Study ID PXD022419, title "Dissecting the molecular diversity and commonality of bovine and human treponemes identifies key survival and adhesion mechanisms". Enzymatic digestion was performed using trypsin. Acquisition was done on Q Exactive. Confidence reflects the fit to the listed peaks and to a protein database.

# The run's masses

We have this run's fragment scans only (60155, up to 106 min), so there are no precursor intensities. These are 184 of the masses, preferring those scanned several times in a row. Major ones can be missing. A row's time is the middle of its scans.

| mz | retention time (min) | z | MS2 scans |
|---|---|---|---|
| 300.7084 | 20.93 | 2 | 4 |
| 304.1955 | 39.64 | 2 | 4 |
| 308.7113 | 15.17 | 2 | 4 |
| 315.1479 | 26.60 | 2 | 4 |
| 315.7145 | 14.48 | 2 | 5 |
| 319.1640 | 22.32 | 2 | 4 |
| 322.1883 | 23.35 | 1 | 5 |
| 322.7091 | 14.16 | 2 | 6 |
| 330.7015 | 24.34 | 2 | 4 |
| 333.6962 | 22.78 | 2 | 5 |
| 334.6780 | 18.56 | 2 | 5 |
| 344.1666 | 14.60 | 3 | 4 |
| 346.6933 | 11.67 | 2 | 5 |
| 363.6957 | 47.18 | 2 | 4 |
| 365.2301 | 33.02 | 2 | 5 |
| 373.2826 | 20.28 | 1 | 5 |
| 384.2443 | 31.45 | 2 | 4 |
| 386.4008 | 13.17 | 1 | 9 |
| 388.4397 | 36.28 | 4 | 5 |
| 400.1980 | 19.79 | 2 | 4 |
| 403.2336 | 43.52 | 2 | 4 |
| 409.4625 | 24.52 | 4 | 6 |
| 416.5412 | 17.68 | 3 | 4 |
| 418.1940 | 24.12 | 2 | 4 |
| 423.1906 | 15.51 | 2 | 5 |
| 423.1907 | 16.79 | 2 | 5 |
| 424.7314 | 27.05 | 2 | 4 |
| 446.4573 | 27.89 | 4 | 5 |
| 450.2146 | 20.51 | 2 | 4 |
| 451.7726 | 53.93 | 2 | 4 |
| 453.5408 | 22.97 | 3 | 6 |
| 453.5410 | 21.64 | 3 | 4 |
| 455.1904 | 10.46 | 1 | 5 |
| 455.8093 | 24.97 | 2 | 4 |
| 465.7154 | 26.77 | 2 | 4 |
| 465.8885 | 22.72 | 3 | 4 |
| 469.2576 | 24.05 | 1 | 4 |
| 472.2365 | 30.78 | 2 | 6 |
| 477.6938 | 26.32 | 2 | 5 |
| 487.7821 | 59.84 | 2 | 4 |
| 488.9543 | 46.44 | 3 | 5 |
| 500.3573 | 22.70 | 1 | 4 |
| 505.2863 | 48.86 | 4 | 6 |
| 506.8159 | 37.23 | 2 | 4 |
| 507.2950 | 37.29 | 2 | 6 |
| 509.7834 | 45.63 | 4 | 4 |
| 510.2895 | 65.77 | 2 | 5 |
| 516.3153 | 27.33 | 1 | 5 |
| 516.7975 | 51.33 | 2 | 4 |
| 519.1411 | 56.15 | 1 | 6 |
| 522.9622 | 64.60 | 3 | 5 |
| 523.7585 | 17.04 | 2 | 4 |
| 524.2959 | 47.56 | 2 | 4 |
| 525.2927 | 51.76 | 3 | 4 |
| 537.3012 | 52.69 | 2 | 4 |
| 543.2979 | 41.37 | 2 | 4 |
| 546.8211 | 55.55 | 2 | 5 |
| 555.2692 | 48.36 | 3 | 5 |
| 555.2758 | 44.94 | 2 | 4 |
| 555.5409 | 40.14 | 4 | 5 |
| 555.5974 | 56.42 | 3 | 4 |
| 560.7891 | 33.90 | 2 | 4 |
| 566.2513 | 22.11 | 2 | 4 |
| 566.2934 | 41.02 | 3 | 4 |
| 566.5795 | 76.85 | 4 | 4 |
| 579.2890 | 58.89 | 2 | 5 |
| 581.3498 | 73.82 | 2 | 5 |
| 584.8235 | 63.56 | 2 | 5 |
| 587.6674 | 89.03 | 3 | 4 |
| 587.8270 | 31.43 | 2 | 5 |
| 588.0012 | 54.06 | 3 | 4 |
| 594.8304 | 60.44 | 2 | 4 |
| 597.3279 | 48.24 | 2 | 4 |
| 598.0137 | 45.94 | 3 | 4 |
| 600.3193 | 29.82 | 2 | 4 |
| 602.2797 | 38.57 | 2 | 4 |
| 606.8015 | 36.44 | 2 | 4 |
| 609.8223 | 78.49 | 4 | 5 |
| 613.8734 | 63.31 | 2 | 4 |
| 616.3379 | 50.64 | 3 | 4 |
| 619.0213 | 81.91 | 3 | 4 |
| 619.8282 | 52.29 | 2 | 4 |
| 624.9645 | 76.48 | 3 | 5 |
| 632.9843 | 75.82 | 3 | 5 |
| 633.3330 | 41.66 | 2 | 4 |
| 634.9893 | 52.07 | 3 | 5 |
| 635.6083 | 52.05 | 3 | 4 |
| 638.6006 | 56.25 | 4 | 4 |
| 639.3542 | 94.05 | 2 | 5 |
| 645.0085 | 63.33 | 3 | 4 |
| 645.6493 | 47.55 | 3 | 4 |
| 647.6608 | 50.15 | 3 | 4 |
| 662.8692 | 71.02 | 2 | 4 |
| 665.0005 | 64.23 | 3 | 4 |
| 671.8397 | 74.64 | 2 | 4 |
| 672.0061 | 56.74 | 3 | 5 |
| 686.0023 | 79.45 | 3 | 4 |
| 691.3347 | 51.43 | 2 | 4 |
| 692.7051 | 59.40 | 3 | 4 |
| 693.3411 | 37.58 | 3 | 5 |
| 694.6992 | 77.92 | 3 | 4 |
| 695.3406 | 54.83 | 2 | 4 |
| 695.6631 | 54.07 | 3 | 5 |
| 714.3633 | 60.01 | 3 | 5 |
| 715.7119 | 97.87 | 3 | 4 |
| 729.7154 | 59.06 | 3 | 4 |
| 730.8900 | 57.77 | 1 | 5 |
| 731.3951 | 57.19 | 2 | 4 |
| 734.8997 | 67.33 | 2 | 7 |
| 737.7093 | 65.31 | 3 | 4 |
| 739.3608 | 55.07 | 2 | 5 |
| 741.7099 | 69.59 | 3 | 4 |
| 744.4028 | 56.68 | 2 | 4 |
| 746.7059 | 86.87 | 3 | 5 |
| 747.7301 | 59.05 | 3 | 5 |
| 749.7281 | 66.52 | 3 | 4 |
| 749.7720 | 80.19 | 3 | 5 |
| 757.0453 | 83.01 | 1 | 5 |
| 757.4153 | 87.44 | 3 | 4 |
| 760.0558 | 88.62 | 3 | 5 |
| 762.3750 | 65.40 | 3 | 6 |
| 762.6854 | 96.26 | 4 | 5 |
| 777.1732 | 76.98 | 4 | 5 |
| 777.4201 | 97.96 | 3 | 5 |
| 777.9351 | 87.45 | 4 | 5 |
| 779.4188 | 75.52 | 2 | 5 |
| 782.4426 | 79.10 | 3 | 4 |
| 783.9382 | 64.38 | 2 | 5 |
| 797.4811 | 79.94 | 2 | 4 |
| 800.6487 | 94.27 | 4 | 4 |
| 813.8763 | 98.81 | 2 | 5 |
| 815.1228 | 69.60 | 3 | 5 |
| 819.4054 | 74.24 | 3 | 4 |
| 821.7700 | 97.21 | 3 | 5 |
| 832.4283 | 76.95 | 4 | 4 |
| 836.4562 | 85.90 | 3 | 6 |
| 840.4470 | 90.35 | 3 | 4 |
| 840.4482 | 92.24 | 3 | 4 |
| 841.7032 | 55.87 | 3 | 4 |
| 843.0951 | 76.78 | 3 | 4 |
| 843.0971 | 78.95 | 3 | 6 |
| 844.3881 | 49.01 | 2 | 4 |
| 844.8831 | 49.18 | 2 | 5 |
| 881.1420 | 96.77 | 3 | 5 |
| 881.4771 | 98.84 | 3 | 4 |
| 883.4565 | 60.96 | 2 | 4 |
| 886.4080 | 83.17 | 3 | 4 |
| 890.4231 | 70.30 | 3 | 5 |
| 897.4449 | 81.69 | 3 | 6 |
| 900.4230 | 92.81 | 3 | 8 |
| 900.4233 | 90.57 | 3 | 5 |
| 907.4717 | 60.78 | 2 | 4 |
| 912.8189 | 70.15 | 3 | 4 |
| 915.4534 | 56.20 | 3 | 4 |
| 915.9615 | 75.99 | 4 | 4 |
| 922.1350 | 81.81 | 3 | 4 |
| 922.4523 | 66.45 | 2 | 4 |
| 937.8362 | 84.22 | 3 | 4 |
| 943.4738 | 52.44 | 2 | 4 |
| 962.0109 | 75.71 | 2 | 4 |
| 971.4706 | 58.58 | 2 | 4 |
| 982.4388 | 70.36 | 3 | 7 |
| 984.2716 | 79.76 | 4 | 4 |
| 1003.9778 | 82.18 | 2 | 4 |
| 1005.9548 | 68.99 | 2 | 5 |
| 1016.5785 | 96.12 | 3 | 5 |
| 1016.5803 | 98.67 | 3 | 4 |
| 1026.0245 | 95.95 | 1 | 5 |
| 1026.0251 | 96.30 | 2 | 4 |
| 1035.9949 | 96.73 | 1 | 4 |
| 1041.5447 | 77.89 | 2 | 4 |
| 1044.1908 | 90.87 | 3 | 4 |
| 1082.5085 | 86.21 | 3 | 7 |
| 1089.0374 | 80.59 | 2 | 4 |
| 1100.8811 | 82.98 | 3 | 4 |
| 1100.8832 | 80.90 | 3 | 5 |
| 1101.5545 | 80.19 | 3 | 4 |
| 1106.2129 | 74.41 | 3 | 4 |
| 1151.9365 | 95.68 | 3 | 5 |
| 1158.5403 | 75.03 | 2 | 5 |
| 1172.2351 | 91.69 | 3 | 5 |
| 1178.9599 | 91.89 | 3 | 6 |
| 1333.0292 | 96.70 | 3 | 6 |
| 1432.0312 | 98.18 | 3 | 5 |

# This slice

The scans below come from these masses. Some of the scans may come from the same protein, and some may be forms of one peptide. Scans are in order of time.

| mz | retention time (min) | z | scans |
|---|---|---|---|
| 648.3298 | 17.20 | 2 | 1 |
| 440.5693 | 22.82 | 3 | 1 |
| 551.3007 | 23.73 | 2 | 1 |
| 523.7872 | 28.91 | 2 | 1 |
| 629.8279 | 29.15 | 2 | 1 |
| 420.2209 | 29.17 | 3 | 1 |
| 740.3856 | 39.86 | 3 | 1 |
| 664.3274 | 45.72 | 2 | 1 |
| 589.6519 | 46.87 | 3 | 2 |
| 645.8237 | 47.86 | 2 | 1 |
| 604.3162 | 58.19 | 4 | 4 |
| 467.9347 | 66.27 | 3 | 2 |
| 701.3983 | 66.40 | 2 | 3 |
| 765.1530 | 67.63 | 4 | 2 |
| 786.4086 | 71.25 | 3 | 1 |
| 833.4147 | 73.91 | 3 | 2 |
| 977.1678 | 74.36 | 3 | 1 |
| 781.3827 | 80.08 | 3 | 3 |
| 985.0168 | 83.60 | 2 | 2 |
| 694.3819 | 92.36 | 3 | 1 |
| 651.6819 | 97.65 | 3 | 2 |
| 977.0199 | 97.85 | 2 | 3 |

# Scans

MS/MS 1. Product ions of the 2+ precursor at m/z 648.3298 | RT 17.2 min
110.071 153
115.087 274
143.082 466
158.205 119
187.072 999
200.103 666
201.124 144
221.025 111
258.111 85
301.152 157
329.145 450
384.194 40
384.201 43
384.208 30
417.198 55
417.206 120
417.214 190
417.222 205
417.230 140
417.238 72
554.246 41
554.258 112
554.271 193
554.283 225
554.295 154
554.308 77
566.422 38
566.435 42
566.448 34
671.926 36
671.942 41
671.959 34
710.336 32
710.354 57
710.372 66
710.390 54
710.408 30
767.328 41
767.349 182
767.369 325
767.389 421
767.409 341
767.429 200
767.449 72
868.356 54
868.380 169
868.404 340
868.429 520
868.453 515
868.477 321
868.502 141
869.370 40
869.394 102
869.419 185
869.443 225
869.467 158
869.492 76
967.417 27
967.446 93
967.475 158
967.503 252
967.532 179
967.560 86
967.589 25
Sequence: AAGEVTGGVHGANR
Chance of being right: 99%
Ion assignments:
| m/z | ion |
|---|---|
| 110.071 | imm. H |
| 115.087 | a2 |
| 143.082 | b2 |
| 200.103 | b3 |
| 301.152 | a4 |
| 329.145 | b4 |
| 384.201 | y8 2+ |
| 417.222 | y4 |
| 554.283 | y5 |
| 710.372 | y7 |
| 767.389 | y8 |
| 868.429 | y9 |
| 967.503 | y10 |

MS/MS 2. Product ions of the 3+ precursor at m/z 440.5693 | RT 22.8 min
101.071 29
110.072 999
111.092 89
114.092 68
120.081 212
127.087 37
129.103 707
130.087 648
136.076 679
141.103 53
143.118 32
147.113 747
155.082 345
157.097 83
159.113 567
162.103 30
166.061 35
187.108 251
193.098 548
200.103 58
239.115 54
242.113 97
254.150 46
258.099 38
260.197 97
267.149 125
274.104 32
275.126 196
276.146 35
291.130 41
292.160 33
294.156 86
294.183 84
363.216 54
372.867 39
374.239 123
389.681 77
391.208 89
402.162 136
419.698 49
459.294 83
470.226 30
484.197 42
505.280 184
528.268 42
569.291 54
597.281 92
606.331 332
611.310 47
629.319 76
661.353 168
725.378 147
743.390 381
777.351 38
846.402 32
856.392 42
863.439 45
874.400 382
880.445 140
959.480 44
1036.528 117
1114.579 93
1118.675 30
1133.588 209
Sequence: VSPGVHHTMGGIK
Chance of being right: 99%
Ion assignments:
| m/z | ion |
|---|---|
| 110.072 | imm. H |
| 127.087 | PG-CO internal |
| 129.103 | y1-H2O |
| 130.087 | y1-NH3 |
| 147.113 | y1 |
| 155.082 | PG internal |
| 157.097 | GV internal |
| 159.113 | y3 2+ |
| 187.108 | b2 |
| 239.115 | HT internal |
| 242.113 | SPG internal |
| 254.150 | PGV internal |
| 260.197 | y2 |
| 275.126 | HH internal |
| 294.156 | GVH internal |
| 374.239 | y4 |
| 391.208 | PGVH internal |
| 505.280 | y5 |
| 528.268 | PGVHH internal |
| 606.331 | y6 |
| 629.319 | PGVHHT internal |
| 725.378 | y7-H2O |
| 743.390 | y7 |
| 880.445 | y8 |
| 1036.528 | y10 |
| 1133.588 | y11 |

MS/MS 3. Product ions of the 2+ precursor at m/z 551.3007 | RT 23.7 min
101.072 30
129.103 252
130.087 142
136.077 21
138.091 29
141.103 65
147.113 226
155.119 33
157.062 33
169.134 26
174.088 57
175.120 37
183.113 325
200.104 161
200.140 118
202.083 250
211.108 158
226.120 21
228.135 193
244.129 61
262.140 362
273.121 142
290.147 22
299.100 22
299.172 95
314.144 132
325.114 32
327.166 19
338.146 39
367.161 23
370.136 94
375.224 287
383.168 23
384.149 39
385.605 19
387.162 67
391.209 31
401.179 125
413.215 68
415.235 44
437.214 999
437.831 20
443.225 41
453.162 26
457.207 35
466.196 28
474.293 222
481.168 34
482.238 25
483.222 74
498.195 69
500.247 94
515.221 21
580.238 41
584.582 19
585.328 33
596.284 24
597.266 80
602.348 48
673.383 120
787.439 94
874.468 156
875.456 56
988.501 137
Sequence: INSNAQVIDK
Chance of being right: 99%
Ion assignments:
| m/z | ion |
|---|---|
| 101.072 | imm. Q |
| 129.103 | y1-H2O |
| 130.087 | y1-NH3 |
| 147.113 | y1 |
| 200.140 | a2 |
| 211.108 | b2-NH3 |
| 228.135 | b2 |
| 244.129 | y2-H2O |
| 262.140 | y2 |
| 273.121 | SNA internal |
| 299.172 | AQV internal |
| 314.144 | NAQ internal |
| 375.224 | y3 |
| 387.162 | NSNA internal |
| 401.179 | SNAQ internal |
| 413.215 | NAQV internal |
| 474.293 | y4 |
| 482.238 | b5-H2O |
| 483.222 | b5-NH3 |
| 500.247 | b5 |
| 585.328 | y5-NH3 |
| 602.348 | y5 |
| 673.383 | y6 |
| 787.439 | y7 |
| 874.468 | y8 |
| 988.501 | y9 |

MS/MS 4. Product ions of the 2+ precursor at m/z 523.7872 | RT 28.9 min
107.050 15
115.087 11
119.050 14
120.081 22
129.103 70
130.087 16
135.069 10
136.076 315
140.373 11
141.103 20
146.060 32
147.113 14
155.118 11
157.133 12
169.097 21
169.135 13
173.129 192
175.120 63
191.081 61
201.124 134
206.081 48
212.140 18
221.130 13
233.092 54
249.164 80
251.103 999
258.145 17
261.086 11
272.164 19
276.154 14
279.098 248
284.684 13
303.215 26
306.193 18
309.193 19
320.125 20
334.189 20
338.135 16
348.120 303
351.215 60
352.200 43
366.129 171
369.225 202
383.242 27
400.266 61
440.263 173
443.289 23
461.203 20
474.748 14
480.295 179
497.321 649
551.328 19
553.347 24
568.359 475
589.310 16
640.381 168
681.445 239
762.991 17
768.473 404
Sequence: DYSLAPPRK
Chance of being right: 99%
Ion assignments:
| m/z | ion |
|---|---|
| 129.103 | y1-H2O |
| 130.087 | y1-NH3 |
| 136.076 | imm. Y |
| 141.103 | AP-CO internal |
| 147.113 | y1 |
| 169.097 | AP internal |
| 173.129 | SL-CO internal |
| 201.124 | SL internal |
| 249.164 | y4 2+ |
| 251.103 | a2 |
| 261.086 | b2-H2O |
| 272.164 | SLA internal |
| 279.098 | b2 |
| 284.684 | y5 2+ |
| 303.215 | y2 |
| 338.135 | a3 |
| 348.120 | b3-H2O |
| 351.215 | PPR internal |
| 366.129 | b3 |
| 383.242 | y3-NH3 |
| 400.266 | y3 |
| 461.203 | b4-H2O |
| 480.295 | y4-NH3 |
| 497.321 | y4 |
| 551.328 | y5-NH3 |
| 568.359 | y5 |
| 681.445 | y6 |
| 768.473 | y7 |

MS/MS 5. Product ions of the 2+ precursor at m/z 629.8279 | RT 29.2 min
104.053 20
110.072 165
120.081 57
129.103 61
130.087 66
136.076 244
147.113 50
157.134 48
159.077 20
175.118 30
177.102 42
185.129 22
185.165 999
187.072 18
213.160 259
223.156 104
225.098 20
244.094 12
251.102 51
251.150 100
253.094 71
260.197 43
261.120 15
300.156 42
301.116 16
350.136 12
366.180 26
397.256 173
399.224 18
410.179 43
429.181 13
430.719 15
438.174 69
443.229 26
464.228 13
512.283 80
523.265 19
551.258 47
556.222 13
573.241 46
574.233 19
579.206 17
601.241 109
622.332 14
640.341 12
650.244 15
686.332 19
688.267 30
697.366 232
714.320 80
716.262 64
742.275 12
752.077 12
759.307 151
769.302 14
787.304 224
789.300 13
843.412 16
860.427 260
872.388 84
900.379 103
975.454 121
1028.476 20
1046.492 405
Sequence: VIADYGQDHIK
Chance of being right: 99%
Ion assignments:
| m/z | ion |
|---|---|
| 110.072 | imm. H |
| 129.103 | y1-H2O |
| 130.087 | y1-NH3 |
| 136.076 | imm. Y |
| 147.113 | y1 |
| 157.134 | IA-CO internal |
| 159.077 | AD-CO internal |
| 185.129 | IA internal |
| 185.165 | a2 |
| 187.072 | AD internal |
| 213.160 | b2 |
| 223.156 | HI-CO internal |
| 225.098 | DH-CO internal |
| 244.094 | QD internal |
| 251.150 | HI internal |
| 253.094 | DH internal |
| 260.197 | y2 |
| 300.156 | IAD internal |
| 301.116 | GQD internal |
| 350.136 | ADY internal |
| 366.180 | DHI internal |
| 397.256 | y3 |
| 399.224 | b4 |
| 430.719 | y7 2+ |
| 438.174 | GQDH internal |
| 512.283 | y4 |
| 622.332 | y5-H2O |
| 640.341 | y5 |
| 697.366 | y6 |
| 860.427 | y7 |
| 975.454 | y8 |
| 1028.476 | y9-H2O |
| 1046.492 | y9 |

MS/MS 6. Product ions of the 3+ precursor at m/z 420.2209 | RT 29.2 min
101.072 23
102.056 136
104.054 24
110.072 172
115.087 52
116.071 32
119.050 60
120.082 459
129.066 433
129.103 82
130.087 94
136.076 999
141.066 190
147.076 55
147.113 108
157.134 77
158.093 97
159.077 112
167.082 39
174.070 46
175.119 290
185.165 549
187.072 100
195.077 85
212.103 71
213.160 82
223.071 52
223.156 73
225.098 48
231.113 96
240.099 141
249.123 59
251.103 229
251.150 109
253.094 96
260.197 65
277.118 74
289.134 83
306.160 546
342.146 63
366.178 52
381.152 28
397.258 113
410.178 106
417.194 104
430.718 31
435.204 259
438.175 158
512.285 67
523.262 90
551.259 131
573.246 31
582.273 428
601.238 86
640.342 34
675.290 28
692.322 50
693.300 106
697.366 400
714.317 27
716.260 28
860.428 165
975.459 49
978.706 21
Same neutral mass as scan 5, in a different charge state and at about the same time. The peaks in common include that scan's y2, y3, y4, y5, y6, y7, y7 2+ and y8.
Sequence: VIADYGQDHIK
Chance of being right: 99%
Ion assignments:
| m/z | ion |
|---|---|
| 101.072 | imm. Q |
| 110.072 | imm. H |
| 129.103 | y1-H2O |
| 130.087 | y1-NH3 |
| 136.076 | imm. Y |
| 147.113 | y1 |
| 185.165 | a2 |
| 213.160 | b2 |
| 260.197 | y2 |
| 366.178 | DHI internal |
| 381.152 | QDH internal |
| 397.258 | y3 |
| 430.718 | y7 2+ |
| 438.175 | GQDH internal |
| 512.285 | y4 |
| 640.342 | y5 |
| 697.366 | y6 |
| 860.428 | y7 |
| 975.459 | y8 |

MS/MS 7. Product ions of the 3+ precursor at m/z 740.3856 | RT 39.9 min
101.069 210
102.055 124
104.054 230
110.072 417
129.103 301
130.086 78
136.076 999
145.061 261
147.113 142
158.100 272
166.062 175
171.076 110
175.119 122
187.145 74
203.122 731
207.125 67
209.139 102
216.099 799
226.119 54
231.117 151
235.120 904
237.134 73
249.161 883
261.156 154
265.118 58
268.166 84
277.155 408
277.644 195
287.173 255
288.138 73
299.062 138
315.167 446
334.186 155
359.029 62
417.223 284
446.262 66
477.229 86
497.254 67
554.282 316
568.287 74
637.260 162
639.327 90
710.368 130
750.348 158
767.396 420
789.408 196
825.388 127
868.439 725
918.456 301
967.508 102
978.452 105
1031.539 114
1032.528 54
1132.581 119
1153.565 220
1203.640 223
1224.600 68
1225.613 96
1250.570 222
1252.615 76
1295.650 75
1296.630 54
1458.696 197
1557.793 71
Against scan 1, the neutral mass is about 923.49 Da heavier. Shared peaks include scan 1's y4, y5, y7, y8, y9 and y10.
Sequence: SGAVIPHVYAAGEVTGGVHGANR
Chance of being right: 99%
Ion assignments:
| m/z | ion |
|---|---|
| 102.055 | imm. E |
| 110.072 | imm. H |
| 136.076 | imm. Y |
| 145.061 | b2 |
| 175.119 | y1 |
| 207.125 | PH-CO internal |
| 209.139 | HV-CO internal |
| 216.099 | b3 |
| 235.120 | PH internal |
| 237.134 | HV internal |
| 277.644 | y5 2+ |
| 287.173 | a4 |
| 315.167 | b4 |
| 334.186 | PHV internal |
| 417.223 | y4 |
| 497.254 | PHVY internal |
| 554.282 | y5 |
| 568.287 | y12-H2O 2+ |
| 639.327 | y14-H2O 2+ |
| 710.368 | y7 |
| 767.396 | y8 |
| 868.439 | y9 |
| 967.508 | y10 |
| 1153.565 | y12 |
| 1224.600 | y13 |
| 1225.613 | y13 iso1 |
| 1295.650 | y14 |
| 1458.696 | y15 |
| 1557.793 | y16 |
Probably co-isolated: YLATLETNQAEVK (2+, m/z 740.39): y1 147.113, b2 277.155, y4 446.262, y7 789.408, y8 918.456, y9 1031.539, y10 1132.581

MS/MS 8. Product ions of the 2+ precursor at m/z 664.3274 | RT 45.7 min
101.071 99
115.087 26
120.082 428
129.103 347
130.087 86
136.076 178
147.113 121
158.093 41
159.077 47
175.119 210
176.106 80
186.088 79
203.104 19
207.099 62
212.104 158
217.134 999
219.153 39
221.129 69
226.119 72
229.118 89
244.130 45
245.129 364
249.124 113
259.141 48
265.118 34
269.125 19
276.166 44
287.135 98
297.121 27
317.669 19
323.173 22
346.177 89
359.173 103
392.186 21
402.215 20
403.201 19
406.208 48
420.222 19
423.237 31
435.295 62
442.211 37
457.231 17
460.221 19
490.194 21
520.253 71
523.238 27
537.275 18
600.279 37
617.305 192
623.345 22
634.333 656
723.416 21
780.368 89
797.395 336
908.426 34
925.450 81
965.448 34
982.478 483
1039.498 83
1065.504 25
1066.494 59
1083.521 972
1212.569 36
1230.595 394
Sequence: PFTGQYPNFTR
Chance of being right: 99%
Ion assignments:
| m/z | ion |
|---|---|
| 101.071 | imm. Q |
| 120.082 | imm. F |
| 136.076 | imm. Y |
| 158.093 | y1-NH3 |
| 159.077 | TG internal |
| 175.119 | y1 |
| 186.088 | GQ internal |
| 212.104 | PN internal |
| 217.134 | a2 |
| 221.129 | FT-CO internal |
| 245.129 | b2 |
| 249.124 | FT internal |
| 259.141 | y2-NH3 |
| 269.125 | TGQ-H2O internal |
| 276.166 | y2 |
| 287.135 | TGQ internal |
| 317.669 | y5 2+ |
| 346.177 | b3 |
| 359.173 | PNF internal |
| 403.201 | b4 |
| 406.208 | y3-NH3 |
| 423.237 | y3 |
| 460.221 | PNFT internal |
| 520.253 | y4-NH3 |
| 537.275 | y4 |
| 617.305 | y5-NH3 |
| 634.333 | y5 |
| 780.368 | y6-NH3 |
| 797.395 | y6 |
| 908.426 | y7-NH3 |
| 925.450 | y7 |
| 965.448 | y8-NH3 |
| 982.478 | y8 |
| 1066.494 | y9-NH3 |
| 1083.521 | y9 |
| 1230.595 | y10 |

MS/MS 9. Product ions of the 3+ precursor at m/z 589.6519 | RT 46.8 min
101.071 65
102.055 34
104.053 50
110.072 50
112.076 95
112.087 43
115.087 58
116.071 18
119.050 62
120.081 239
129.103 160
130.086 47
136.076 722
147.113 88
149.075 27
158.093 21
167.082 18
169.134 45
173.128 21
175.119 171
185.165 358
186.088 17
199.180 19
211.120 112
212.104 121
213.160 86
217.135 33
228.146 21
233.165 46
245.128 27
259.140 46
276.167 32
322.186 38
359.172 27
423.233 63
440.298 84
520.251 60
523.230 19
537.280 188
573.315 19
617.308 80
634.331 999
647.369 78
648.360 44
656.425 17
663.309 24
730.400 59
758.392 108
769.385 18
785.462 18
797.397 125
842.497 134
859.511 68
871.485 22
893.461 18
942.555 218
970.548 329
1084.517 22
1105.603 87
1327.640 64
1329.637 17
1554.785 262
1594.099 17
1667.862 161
Against scan 8, the neutral mass is about 439.29 Da heavier. Recurring here: that scan's y1, y2, y3, y4, y5 and y6. Shifted by that mass: that scan's b3 to 785.462 (b7 here), b4 to 842.497 (b8 here).
Sequence: VIARPFTGQYPNFTR
Chance of being right: 99%
Ion assignments:
| m/z | ion |
|---|---|
| 101.071 | imm. Q |
| 112.087 | imm. R-NH3 |
| 120.081 | imm. F |
| 136.076 | imm. Y |
| 158.093 | y1-NH3 |
| 175.119 | y1 |
| 185.165 | a2 |
| 186.088 | GQ internal |
| 212.104 | PN internal |
| 213.160 | b2 |
| 217.135 | PF-CO internal |
| 228.146 | AR internal |
| 245.128 | PF internal |
| 259.140 | y2-NH3 |
| 276.167 | y2 |
| 359.172 | PNF internal |
| 423.233 | y3 |
| 440.298 | b4 |
| 520.251 | y4-NH3 |
| 537.280 | y4 |
| 617.308 | y5-NH3 |
| 634.331 | y5 |
| 769.385 | y13-NH3 2+ |
| 785.462 | b7 |
| 797.397 | y6 |
| 842.497 | b8 |
| 942.555 | a9 |
| 970.548 | b9 |
| 1327.640 | y11 |
| 1554.785 | y13 |
| 1667.862 | y14 |

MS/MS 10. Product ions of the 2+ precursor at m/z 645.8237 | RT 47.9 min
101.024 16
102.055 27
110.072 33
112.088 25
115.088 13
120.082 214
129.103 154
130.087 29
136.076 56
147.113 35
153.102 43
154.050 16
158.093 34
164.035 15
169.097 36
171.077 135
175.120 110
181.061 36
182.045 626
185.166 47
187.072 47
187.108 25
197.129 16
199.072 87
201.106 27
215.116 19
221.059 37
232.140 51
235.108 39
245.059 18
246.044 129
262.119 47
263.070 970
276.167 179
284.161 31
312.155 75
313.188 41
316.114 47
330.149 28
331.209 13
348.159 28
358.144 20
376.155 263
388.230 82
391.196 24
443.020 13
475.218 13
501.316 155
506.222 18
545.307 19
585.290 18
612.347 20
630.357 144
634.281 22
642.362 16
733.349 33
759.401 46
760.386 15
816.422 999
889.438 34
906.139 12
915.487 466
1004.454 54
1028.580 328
Sequence: DM[+15.9949]LVGEELGVGR
Chance of being right: 99%
Ion assignments:
| m/z | ion |
|---|---|
| 102.055 | imm. E |
| 112.088 | imm. R-NH3 |
| 158.093 | y1-NH3 |
| 175.120 | y1 |
| 187.072 | GE internal |
| 199.072 | b2-CH4SO |
| 215.116 | y2-NH3 |
| 232.140 | y2 |
| 245.059 | b2-H2O |
| 263.070 | b2 |
| 312.155 | b3-CH4SO |
| 316.114 | GEE internal |
| 331.209 | y3 |
| 348.159 | a3 |
| 358.144 | b3-H2O |
| 376.155 | b3 |
| 388.230 | y4 |
| 475.218 | b4 |
| 501.316 | y5 |
| 612.347 | y6-H2O |
| 630.357 | y6 |
| 759.401 | y7 |
| 816.422 | y8 |
| 915.487 | y9 |
| 1028.580 | y10 |
Probably co-isolated: VDFNVPMKDGVVQDDTR (3+, m/z 645.65): y2 276.167, y3 391.196, y4 506.222, y5 634.281, y6 733.349, y8 889.438

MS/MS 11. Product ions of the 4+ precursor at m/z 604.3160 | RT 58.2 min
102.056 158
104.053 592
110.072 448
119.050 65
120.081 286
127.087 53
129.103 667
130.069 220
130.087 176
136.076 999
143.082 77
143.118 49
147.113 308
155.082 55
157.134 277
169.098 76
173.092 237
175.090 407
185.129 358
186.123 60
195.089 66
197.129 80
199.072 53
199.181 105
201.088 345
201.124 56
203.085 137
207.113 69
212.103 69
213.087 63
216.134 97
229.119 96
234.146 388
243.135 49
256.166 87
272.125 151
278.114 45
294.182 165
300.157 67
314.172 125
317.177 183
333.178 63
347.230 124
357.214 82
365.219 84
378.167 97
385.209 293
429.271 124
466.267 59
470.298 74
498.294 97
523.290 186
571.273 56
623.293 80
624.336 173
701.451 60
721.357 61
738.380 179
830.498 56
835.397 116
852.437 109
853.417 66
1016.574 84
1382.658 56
Sequence: MAESSAGKDTIIGHWEIAGIISK
Chance of being right: 90%
Ion assignments:
| m/z | ion |
|---|---|
| 102.056 | imm. E |
| 104.053 | imm. M |
| 110.072 | imm. H |
| 129.103 | y1-H2O |
| 130.087 | y1-NH3 |
| 147.113 | y1 |
| 175.090 | a2 |
| 203.085 | b2 |
| 216.134 | y2-H2O |
| 234.146 | y2 |
| 314.172 | EIA internal |
| 347.230 | y3 |
| 701.451 | y7 |
| 830.498 | y8 |
| 1016.574 | y9 |
Probably co-isolated: LAAEIIDAYNNTGTAFK (3+, m/z 604.65): b2 185.129, b3 256.166, y2 294.182, y3 365.219, b4 385.209, y4 466.267, b5 498.294, y5 523.290, y6 624.336, y7 738.380

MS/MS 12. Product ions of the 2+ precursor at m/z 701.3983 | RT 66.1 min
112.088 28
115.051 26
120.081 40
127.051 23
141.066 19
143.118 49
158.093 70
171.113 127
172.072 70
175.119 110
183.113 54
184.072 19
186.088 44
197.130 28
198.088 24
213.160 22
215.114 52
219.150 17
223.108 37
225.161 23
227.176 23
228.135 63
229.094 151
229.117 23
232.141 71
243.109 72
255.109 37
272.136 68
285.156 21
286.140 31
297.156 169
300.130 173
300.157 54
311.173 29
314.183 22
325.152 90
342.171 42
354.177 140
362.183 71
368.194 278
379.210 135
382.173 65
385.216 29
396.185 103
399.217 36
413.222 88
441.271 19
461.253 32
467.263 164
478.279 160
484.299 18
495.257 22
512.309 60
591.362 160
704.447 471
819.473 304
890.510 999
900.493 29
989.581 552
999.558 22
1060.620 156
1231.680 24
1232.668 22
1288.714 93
Sequence: LGGNAVADIIVFGR
Chance of being right: 99%
Ion assignments:
| m/z | ion |
|---|---|
| 112.088 | imm. R-NH3 |
| 115.051 | GG internal |
| 120.081 | imm. F |
| 143.118 | a2 |
| 158.093 | y1-NH3 |
| 171.113 | b2 |
| 172.072 | GN internal |
| 175.119 | y1 |
| 186.088 | NA internal |
| 213.160 | IV internal |
| 215.114 | y2-NH3 |
| 227.176 | II internal |
| 228.135 | b3 |
| 229.094 | GGN internal |
| 229.117 | DI internal |
| 232.141 | y2 |
| 243.109 | GNA internal |
| 285.156 | NAV internal |
| 286.140 | VAD internal |
| 300.130 | GGNA internal |
| 300.157 | ADI internal |
| 325.152 | b4-NH3 |
| 362.183 | y3-NH3 |
| 379.210 | y3 |
| 396.185 | b5-NH3 |
| 441.271 | DIIV internal |
| 461.253 | y4-NH3 |
| 478.279 | y4 |
| 495.257 | b6-NH3 |
| 591.362 | y5 |
| 704.447 | y6 |
| 819.473 | y7 |
| 890.510 | y8 |
| 989.581 | y9 |
| 1060.620 | y10 |
| 1231.680 | y12 |
| 1288.714 | y13 |

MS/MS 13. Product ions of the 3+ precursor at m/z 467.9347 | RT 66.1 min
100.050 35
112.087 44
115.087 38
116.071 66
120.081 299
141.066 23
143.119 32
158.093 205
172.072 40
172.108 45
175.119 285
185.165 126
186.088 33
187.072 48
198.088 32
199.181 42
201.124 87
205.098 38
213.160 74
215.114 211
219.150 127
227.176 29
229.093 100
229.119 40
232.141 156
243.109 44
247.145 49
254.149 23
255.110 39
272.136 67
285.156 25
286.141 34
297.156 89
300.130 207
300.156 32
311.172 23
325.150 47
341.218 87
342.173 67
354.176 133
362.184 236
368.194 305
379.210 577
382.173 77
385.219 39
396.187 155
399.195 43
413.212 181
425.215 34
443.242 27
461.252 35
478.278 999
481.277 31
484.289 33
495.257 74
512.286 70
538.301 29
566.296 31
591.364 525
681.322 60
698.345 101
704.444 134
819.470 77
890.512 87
Same neutral mass as scan 12, in a different charge state and at about the same time. Recurring here: scan 12's y1, y2, y3, y4, y5, y6, y7 and y8.
Sequence: LGGNAVADIIVFGR
Chance of being right: 99%
Ion assignments:
| m/z | ion |
|---|---|
| 112.087 | imm. R-NH3 |
| 120.081 | imm. F |
| 143.119 | a2 |
| 158.093 | y1-NH3 |
| 172.072 | GN internal |
| 175.119 | y1 |
| 185.165 | IV-CO internal |
| 186.088 | NA internal |
| 187.072 | AD internal |
| 199.181 | II-CO internal |
| 201.124 | DI-CO internal |
| 205.098 | FG internal |
| 213.160 | IV internal |
| 215.114 | y2-NH3 |
| 219.150 | VF-CO internal |
| 227.176 | II internal |
| 229.093 | GGN internal |
| 229.119 | DI internal |
| 232.141 | y2 |
| 243.109 | GNA internal |
| 247.145 | VF internal |
| 285.156 | NAV internal |
| 286.141 | VAD internal |
| 300.130 | GGNA internal |
| 300.156 | ADI internal |
| 325.150 | b4-NH3 |
| 342.173 | b4 |
| 362.184 | y3-NH3 |
| 379.210 | y3 |
| 385.219 | a5 |
| 396.187 | b5-NH3 |
| 413.212 | b5 |
| 461.252 | y4-NH3 |
| 478.278 | y4 |
| 484.289 | a6 |
| 495.257 | b6-NH3 |
| 512.286 | b6 |
| 566.296 | b7-NH3 |
| 591.364 | y5 |
| 681.322 | b8-NH3 |
| 698.345 | b8 |
| 704.444 | y6 |
| 819.470 | y7 |
| 890.512 | y8 |

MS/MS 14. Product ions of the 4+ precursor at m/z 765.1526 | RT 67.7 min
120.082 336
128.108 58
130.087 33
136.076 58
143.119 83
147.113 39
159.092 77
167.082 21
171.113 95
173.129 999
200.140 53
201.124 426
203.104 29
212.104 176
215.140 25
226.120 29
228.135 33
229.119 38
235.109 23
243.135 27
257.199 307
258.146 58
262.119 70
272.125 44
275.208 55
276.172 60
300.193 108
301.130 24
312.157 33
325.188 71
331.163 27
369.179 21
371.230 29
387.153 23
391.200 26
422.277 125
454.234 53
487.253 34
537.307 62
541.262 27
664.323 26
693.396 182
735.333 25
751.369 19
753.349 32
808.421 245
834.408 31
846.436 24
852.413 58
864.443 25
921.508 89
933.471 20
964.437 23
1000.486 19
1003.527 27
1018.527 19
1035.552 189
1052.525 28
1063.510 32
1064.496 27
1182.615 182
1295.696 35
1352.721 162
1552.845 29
Sequence: SIVASDKYSTPNLESLGLFNIDGVDFKK
Chance of being right: 99%
Ion assignments:
| m/z | ion |
|---|---|
| 120.082 | imm. F |
| 130.087 | y1-NH3 |
| 136.076 | imm. Y |
| 143.119 | VA-CO internal |
| 147.113 | y1 |
| 171.113 | VA internal |
| 173.129 | a2 |
| 200.140 | NL-CO internal |
| 201.124 | b2 |
| 212.104 | PN internal |
| 215.140 | LE-CO internal |
| 228.135 | NL internal |
| 229.119 | ID internal |
| 243.135 | LE internal |
| 257.199 | y2-H2O |
| 258.146 | VAS internal |
| 262.119 | FN internal |
| 272.125 | DGV internal |
| 275.208 | y2 |
| 276.172 | FK internal |
| 300.193 | b3 |
| 325.188 | PNL internal |
| 331.163 | SDK internal |
| 371.230 | b4 |
| 387.153 | DGVD internal |
| 391.200 | DFK internal |
| 422.277 | y3 |
| 454.234 | PNLE internal |
| 537.307 | y4 |
| 541.262 | PNLES internal |
| 693.396 | y6 |
| 808.421 | y7 |
| 846.436 | b8-H2O |
| 864.443 | b8 |
| 921.508 | y8 |
| 933.471 | b9-H2O |
| 1003.527 | y18 2+ |
| 1018.527 | y9-NH3 |
| 1035.552 | y9 |
| 1052.525 | b10 |
| 1182.615 | y10 |
| 1295.696 | y11 |
| 1352.721 | y12 |
| 1552.845 | y14 |

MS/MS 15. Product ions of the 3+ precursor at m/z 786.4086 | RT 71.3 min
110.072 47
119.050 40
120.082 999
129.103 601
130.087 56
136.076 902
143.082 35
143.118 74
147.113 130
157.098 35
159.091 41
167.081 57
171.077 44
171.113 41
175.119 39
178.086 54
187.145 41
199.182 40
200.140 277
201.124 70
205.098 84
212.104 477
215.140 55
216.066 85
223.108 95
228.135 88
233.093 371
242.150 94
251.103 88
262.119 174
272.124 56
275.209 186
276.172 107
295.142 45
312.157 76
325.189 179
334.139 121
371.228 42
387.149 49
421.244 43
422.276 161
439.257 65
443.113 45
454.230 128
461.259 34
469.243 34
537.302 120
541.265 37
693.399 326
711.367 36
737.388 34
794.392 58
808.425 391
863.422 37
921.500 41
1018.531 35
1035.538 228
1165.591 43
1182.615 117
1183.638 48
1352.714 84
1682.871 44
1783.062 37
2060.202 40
Compared with scan 14, the neutral mass is about 700.38 Da lighter. Recurring here: scan 14's y3, y4, y6, y7, y8, y9, y10 and y12.
Sequence: YSTPNLESLGLFNIDGVDFKK
Chance of being right: 99%
Ion assignments:
| m/z | ion |
|---|---|
| 120.082 | imm. F |
| 129.103 | y1-H2O |
| 130.087 | y1-NH3 |
| 136.076 | imm. Y |
| 143.118 | LG-CO internal |
| 147.113 | y1 |
| 157.098 | GV internal |
| 171.113 | LG internal |
| 200.140 | NL-CO internal |
| 201.124 | SL internal |
| 212.104 | PN internal |
| 223.108 | a2 |
| 228.135 | NL internal |
| 233.093 | b2-H2O |
| 251.103 | b2 |
| 262.119 | FN internal |
| 272.124 | DGV internal |
| 275.209 | y2 |
| 276.172 | FK internal |
| 325.189 | PNL internal |
| 334.139 | b3-H2O |
| 371.228 | SLGL internal |
| 387.149 | DGVD internal |
| 422.276 | y3 |
| 454.230 | PNLE internal |
| 461.259 | y8 2+ |
| 537.302 | y4 |
| 541.265 | PNLES internal |
| 693.399 | y6 |
| 808.425 | y7 |
| 921.500 | y8 |
| 1018.531 | y9-NH3 |
| 1035.538 | y9 |
| 1165.591 | y10-NH3 |
| 1182.615 | y10 |
| 1352.714 | y12 |

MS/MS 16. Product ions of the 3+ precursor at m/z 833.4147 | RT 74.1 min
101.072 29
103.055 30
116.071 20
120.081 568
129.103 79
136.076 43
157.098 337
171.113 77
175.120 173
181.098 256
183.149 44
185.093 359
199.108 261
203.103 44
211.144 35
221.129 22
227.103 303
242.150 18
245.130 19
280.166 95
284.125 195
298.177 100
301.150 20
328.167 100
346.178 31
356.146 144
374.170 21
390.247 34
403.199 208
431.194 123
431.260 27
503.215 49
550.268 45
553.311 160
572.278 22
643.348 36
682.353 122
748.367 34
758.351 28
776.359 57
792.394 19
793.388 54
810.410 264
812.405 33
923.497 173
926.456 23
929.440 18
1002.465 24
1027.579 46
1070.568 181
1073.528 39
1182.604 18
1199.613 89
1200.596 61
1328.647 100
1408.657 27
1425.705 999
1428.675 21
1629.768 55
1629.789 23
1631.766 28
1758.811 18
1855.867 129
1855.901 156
Sequence: SPLPTFPEGFPEEFLQEYSKR
Chance of being right: 99%
Ion assignments:
| m/z | ion |
|---|---|
| 101.072 | imm. Q |
| 120.081 | imm. F |
| 136.076 | imm. Y |
| 157.098 | a2 |
| 171.113 | PT-CO internal |
| 175.120 | y1 |
| 181.098 | PT-H2O internal |
| 183.149 | PL-CO internal |
| 185.093 | b2 |
| 199.108 | PT internal |
| 211.144 | PL internal |
| 227.103 | PE internal |
| 242.150 | LQ internal |
| 245.130 | FP internal |
| 280.166 | b3-H2O |
| 284.125 | PEG internal |
| 298.177 | b3 |
| 328.167 | PTF-H2O internal |
| 346.178 | PTF internal |
| 356.146 | PEE internal |
| 374.170 | FPE internal |
| 390.247 | y3 |
| 431.194 | FPEG internal |
| 503.215 | FPEE internal |
| 553.311 | y4 |
| 643.348 | b6 |
| 682.353 | y5 |
| 792.394 | y6-H2O |
| 793.388 | y6-NH3 |
| 810.410 | y6 |
| 923.497 | y7 |
| 926.456 | b9 |
| 1070.568 | y8 |
| 1073.528 | b10 |
| 1199.613 | y9 |
| 1328.647 | y10 |
| 1425.705 | y11 |
| 1428.675 | b13 |
| 1629.789 | y13 |
| 1855.901 | y15 |

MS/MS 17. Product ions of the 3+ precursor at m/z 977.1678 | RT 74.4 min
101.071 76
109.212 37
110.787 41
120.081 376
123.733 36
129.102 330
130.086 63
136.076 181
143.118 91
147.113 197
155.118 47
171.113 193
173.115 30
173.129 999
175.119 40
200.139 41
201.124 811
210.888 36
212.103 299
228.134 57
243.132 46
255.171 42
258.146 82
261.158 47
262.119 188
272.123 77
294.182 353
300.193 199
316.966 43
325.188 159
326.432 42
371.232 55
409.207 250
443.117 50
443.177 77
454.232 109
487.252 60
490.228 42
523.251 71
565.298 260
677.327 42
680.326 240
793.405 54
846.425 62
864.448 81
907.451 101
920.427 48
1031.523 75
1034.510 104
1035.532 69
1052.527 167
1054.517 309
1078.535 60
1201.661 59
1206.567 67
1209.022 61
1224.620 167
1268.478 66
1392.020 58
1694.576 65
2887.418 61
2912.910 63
Compared with scan 14, the neutral mass is about 128.10 Da lighter. Recurring here: that scan's b2, b3, b4, b8, b10 and y1. Moved by the same mass: that scan's y3 to 294.182 (y2 here), y4 to 409.207 (y3 here), y6 to 565.298 (y5 here), y7 to 680.326 (y6 here), y8 to 793.405 (y7 here).
Sequence: SIVASDKYSTPNLESLGLFNIDGVDFK
Chance of being right: 99%
Ion assignments:
| m/z | ion |
|---|---|
| 120.081 | imm. F |
| 129.102 | y1-H2O |
| 130.086 | y1-NH3 |
| 136.076 | imm. Y |
| 143.118 | VA-CO internal |
| 147.113 | y1 |
| 171.113 | VA internal |
| 173.129 | a2 |
| 200.139 | NL-CO internal |
| 201.124 | b2 |
| 212.103 | PN internal |
| 228.134 | NL internal |
| 243.132 | LE internal |
| 258.146 | VAS internal |
| 261.158 | LF internal |
| 262.119 | FN internal |
| 272.123 | DGV internal |
| 294.182 | y2 |
| 300.193 | b3 |
| 325.188 | PNL internal |
| 371.232 | b4 |
| 409.207 | y3 |
| 454.232 | y8 2+ |
| 490.228 | FNID internal |
| 565.298 | y5 |
| 680.326 | y6 |
| 793.405 | y7 |
| 864.448 | b8 |
| 907.451 | y8 |
| 1034.510 | b10-H2O |
| 1052.527 | b10 |
| 1054.517 | y9 |
| 1224.620 | y11 |

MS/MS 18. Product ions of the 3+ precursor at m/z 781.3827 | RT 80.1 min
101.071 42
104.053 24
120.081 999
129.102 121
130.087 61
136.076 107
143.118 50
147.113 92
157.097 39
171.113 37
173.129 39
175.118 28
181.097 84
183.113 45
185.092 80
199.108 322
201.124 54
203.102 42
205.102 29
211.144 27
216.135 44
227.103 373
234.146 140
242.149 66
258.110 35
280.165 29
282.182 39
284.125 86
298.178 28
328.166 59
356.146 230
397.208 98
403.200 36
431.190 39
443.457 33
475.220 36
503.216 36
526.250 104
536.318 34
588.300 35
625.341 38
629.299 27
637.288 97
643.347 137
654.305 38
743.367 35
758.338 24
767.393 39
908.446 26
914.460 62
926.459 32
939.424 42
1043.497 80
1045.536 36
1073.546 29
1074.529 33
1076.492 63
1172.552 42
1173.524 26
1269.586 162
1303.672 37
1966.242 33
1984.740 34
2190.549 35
Relative to scan 16, the neutral mass is about 156.10 Da lighter. The peaks in common include that scan's b2, b3, b6, b9 and b10. Moved by the same mass: that scan's y3 to 234.146 (y2 here), y4 to 397.208 (y3 here), y5 to 526.250 (y4 here), y6 to 654.305 (y5 here), y7 to 767.393 (y6 here).
Sequence: SPLPTFPEGFPEEFLQEYSK
Chance of being right: 99%
Ion assignments:
| m/z | ion |
|---|---|
| 101.071 | imm. Q |
| 120.081 | imm. F |
| 129.102 | y1-H2O |
| 130.087 | y1-NH3 |
| 136.076 | imm. Y |
| 147.113 | y1 |
| 157.097 | a2 |
| 185.092 | b2 |
| 199.108 | y3 2+ |
| 211.144 | PL internal |
| 216.135 | y2-H2O |
| 227.103 | PE internal |
| 234.146 | y2 |
| 242.149 | LQ internal |
| 258.110 | QE internal |
| 280.165 | b3-H2O |
| 284.125 | PEG internal |
| 298.178 | b3 |
| 356.146 | PEE internal |
| 397.208 | y3 |
| 431.190 | FPEG internal |
| 475.220 | TFPE internal |
| 503.216 | FPEE internal |
| 526.250 | y4 |
| 625.341 | b6-H2O |
| 637.288 | y5-NH3 |
| 643.347 | b6 |
| 654.305 | y5 |
| 767.393 | y6 |
| 908.446 | b9-H2O |
| 914.460 | y7 |
| 926.459 | b9 |
| 1043.497 | y8 |
| 1045.536 | a10 |
| 1073.546 | b10 |
| 1172.552 | y9 |
| 1269.586 | y10 |

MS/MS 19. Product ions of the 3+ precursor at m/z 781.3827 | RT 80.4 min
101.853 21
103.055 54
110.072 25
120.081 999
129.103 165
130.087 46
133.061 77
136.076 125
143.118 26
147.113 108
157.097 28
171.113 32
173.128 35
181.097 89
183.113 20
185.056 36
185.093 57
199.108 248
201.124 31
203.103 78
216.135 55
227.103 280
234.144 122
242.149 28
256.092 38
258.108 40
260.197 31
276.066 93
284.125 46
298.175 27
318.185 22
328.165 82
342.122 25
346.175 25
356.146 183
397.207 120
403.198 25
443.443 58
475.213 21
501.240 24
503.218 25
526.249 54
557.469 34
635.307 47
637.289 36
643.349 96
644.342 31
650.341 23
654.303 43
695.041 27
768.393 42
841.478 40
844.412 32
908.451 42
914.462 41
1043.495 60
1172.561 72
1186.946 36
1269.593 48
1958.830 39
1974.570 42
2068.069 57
Same precursor as scan 18 and at about the same time. The peaks in common include that scan's y3, y3 2+, y4, y5, y7, y8, y9 and y10.
Sequence: SPLPTFPEGFPEEFLQEYSK
Chance of being right: 99%
Ion assignments:
| m/z | ion |
|---|---|
| 120.081 | imm. F |
| 129.103 | y1-H2O |
| 130.087 | y1-NH3 |
| 136.076 | imm. Y |
| 147.113 | y1 |
| 157.097 | a2 |
| 185.093 | b2 |
| 199.108 | y3 2+ |
| 216.135 | y2-H2O |
| 227.103 | PE internal |
| 234.144 | y2 |
| 242.149 | LQ internal |
| 258.108 | QE internal |
| 284.125 | PEG internal |
| 298.175 | b3 |
| 328.165 | PTF-H2O internal |
| 346.175 | PTF internal |
| 356.146 | PEE internal |
| 397.207 | y3 |
| 526.249 | y4 |
| 635.307 | y10 2+ |
| 637.289 | y5-NH3 |
| 643.349 | b6 |
| 654.303 | y5 |
| 908.451 | b9-H2O |
| 914.462 | y7 |
| 1043.495 | y8 |
| 1172.561 | y9 |
| 1269.593 | y10 |

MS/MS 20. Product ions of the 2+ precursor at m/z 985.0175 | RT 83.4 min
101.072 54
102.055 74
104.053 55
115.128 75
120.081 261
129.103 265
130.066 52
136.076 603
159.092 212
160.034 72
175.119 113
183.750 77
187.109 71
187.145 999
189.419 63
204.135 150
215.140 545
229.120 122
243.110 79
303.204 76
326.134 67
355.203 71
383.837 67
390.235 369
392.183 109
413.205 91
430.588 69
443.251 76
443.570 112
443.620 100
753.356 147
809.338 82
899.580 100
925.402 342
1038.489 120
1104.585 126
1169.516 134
Sequence: TILDYLM[+15.9949]EAGLETISVGK
Chance of being right: 90%
Ion assignments:
| m/z | ion |
|---|---|
| 102.055 | imm. E |
| 104.053 | imm. M |
| 129.103 | y1-H2O |
| 136.076 | imm. Y |
| 187.109 | y2-NH3 |
| 187.145 | a2 |
| 204.135 | y2 |
| 215.140 | b2 |
| 229.120 | LD internal |
| 303.204 | y3 |
| 390.235 | y4 |
| 392.183 | LDY internal |
| 443.251 | b4 |

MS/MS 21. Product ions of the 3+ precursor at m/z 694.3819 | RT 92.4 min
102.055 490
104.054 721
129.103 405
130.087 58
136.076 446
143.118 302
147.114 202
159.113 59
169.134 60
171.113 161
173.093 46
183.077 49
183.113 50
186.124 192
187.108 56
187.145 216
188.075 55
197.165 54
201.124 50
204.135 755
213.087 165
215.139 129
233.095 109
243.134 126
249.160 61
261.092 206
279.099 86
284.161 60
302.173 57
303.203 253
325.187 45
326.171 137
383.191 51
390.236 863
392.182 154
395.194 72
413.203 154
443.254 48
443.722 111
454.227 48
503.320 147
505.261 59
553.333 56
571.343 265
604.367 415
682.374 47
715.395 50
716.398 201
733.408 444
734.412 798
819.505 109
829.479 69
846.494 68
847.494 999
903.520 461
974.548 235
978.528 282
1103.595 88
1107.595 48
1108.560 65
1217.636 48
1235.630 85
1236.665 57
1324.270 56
Against scan 20, this peptide measures about 112.10 Da heavier. Shared peaks include scan 20's y2, y3 and y4.
Sequence: KTILDYLMEAGLETISVGK
Chance of being right: 99%
Ion assignments:
| m/z | ion |
|---|---|
| 102.055 | imm. E |
| 104.054 | imm. M |
| 129.103 | y1-H2O |
| 130.087 | y1-NH3 |
| 136.076 | imm. Y |
| 143.118 | GL-CO internal |
| 147.114 | y1 |
| 171.113 | GL internal |
| 183.113 | IS-H2O internal |
| 186.124 | y2-H2O |
| 187.108 | y2-NH3 |
| 187.145 | TI-CO internal |
| 201.124 | IS internal |
| 204.135 | y2 |
| 215.139 | TI internal |
| 233.095 | ME-CO internal |
| 243.134 | LE internal |
| 261.092 | ME internal |
| 279.099 | DY internal |
| 284.161 | TIS-H2O internal |
| 302.173 | TIS internal |
| 303.203 | y3 |
| 390.236 | y4 |
| 392.182 | LDY internal |
| 443.254 | y9-H2O 2+ |
| 503.320 | y5 |
| 553.333 | b5-H2O |
| 571.343 | b5 |
| 604.367 | y6 |
| 715.395 | y7-H2O |
| 716.398 | b6-H2O |
| 733.408 | y7 |
| 734.412 | b6 |
| 829.479 | b7-H2O |
| 846.494 | y8 |
| 847.494 | b7 |
| 903.520 | y9 |
| 974.548 | y10 |
| 978.528 | b8 |
| 1103.595 | y11 |
| 1107.595 | b9 |
| 1217.636 | b11-H2O |
| 1235.630 | b11 |

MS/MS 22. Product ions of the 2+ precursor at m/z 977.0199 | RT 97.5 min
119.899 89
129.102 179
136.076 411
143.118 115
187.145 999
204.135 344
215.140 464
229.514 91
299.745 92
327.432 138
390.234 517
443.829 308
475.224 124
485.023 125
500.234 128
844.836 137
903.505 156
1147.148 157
Against scan 20, the neutral mass is about 16.00 Da lighter. The peaks in common include scan 20's b2, y2 and y4.
Sequence: TILDYLMEAGLETISVGK
Chance of being right: 60%
Runners-up: another sequence or form (confidence 40%)
Ion assignments:
| m/z | ion |
|---|---|
| 129.102 | y1-H2O |
| 136.076 | imm. Y |
| 187.145 | a2 |
| 204.135 | y2 |
| 215.140 | b2 |
| 390.234 | y4 |
| 903.505 | y9 |

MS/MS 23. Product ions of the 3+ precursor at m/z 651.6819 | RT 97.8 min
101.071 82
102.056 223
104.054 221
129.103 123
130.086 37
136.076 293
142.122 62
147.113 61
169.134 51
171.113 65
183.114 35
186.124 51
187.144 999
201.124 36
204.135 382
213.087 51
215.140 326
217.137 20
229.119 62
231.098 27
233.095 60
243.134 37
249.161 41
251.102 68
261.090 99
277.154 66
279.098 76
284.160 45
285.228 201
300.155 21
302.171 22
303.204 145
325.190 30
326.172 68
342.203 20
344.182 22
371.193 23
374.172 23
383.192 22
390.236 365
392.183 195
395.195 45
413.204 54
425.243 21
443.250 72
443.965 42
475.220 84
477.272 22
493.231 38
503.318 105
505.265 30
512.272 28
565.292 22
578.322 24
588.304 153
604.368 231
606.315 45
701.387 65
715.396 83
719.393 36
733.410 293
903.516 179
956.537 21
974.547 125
Compared with scan 20, the neutral mass is about 16.00 Da lighter. Shared peaks include scan 20's b2, b4, y2, y3 and y4.
Sequence: TILDYLMEAGLETISVGK
Chance of being right: 99%
Ion assignments:
| m/z | ion |
|---|---|
| 102.056 | imm. E |
| 104.054 | imm. M |
| 129.103 | y1-H2O |
| 130.086 | y1-NH3 |
| 136.076 | imm. Y |
| 147.113 | y1 |
| 171.113 | GL internal |
| 183.114 | IS-H2O internal |
| 186.124 | y2-H2O |
| 187.144 | a2 |
| 201.124 | IS internal |
| 204.135 | y2 |
| 213.087 | ET-H2O internal |
| 215.140 | b2 |
| 229.119 | LD internal |
| 231.098 | ET internal |
| 233.095 | ME-CO internal |
| 243.134 | LE internal |
| 249.161 | YL-CO internal |
| 251.102 | DY-CO internal |
| 261.090 | ME internal |
| 277.154 | YL internal |
| 279.098 | DY internal |
| 284.160 | TIS-H2O internal |
| 300.155 | GLE internal |
| 302.171 | TIS internal |
| 303.204 | y3 |
| 326.172 | LET-H2O internal |
| 342.203 | ILD internal |
| 344.182 | LET internal |
| 371.193 | EAGL internal |
| 374.172 | LME internal |
| 390.236 | y4 |
| 392.183 | LDY internal |
| 425.243 | b4-H2O |
| 443.250 | b4 |
| 503.318 | y5 |
| 505.265 | ILDY internal |
| 578.322 | a5 |
| 588.304 | b5-H2O |
| 604.368 | y6 |
| 606.315 | b5 |
| 701.387 | b6-H2O |
| 715.396 | y7-H2O |
| 719.393 | b6 |
| 733.410 | y7 |
| 903.516 | y9 |
| 956.537 | y10-H2O |
| 974.547 | y10 |

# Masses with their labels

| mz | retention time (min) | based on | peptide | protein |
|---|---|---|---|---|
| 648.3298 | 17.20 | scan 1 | AAGEVTGGVHGANR | Urocanate reductase (A0AAE6ISU1) |
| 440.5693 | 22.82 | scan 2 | VSPGVHHTMGGIK | Urocanate reductase (A0AAE6ISU1) |
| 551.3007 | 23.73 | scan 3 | INSNAQVIDK | Urocanate reductase (A0AAE6ISU1) |
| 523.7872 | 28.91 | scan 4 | DYSLAPPRK | deoB |
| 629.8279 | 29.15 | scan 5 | VIADYGQDHIK | deoB |
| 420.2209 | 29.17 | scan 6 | VIADYGQDHIK | deoB |
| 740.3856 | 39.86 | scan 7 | SGAVIPHVYAAGEVTGGVHGANR | Urocanate reductase (A0AAE6ISU1) |
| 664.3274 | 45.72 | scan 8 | PFTGQYPNFTR | deoB |
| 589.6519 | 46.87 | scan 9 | VIARPFTGQYPNFTR | deoB |
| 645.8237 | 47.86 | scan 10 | DM[+15.9949]LVGEELGVGR | deoB |
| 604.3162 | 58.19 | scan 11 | MAESSAGKDTIIGHWEIAGIISK | deoB |
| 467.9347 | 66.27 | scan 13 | LGGNAVADIIVFGR | Urocanate reductase (A0AAE6ISU1) |
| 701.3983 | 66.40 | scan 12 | LGGNAVADIIVFGR | Urocanate reductase (A0AAE6ISU1) |
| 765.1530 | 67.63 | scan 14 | SIVASDKYSTPNLESLGLFNIDGVDFKK | deoB |
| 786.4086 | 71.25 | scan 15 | YSTPNLESLGLFNIDGVDFKK | deoB |
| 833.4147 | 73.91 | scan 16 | SPLPTFPEGFPEEFLQEYSKR | deoB |
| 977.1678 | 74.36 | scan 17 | SIVASDKYSTPNLESLGLFNIDGVDFK | deoB |
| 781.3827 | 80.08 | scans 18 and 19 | SPLPTFPEGFPEEFLQEYSK | deoB |
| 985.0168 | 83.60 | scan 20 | TILDYLM[+15.9949]EAGLETISVGK | deoB |
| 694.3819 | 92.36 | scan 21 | KTILDYLMEAGLETISVGK | deoB |
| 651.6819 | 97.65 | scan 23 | TILDYLMEAGLETISVGK | deoB |
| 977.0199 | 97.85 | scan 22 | TILDYLMEAGLETISVGK (uncertain) | deoB, if the peptide is right |

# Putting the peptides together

- Scans 1, 2, 3, 7, 12 and 13: 5 peptides of Urocanate reductase (FUT82_06015, A0AAE6ISU1, Treponema phagedenis). These scans cover residues 542-601 of its 613 residues.
- Scans 4, 5, 6, 8, 9, 10, 11, 14, 15, 16, 17, 18, 19, 20, 21 and 23: 13 peptides of Phosphopentomutase (deoB, A0AAE6M909, Treponema phagedenis). These scans cover residues 33-60, 72-115, 131-141, 178-204 and 210-236 of its 390 residues. Scan 22 may belong here too.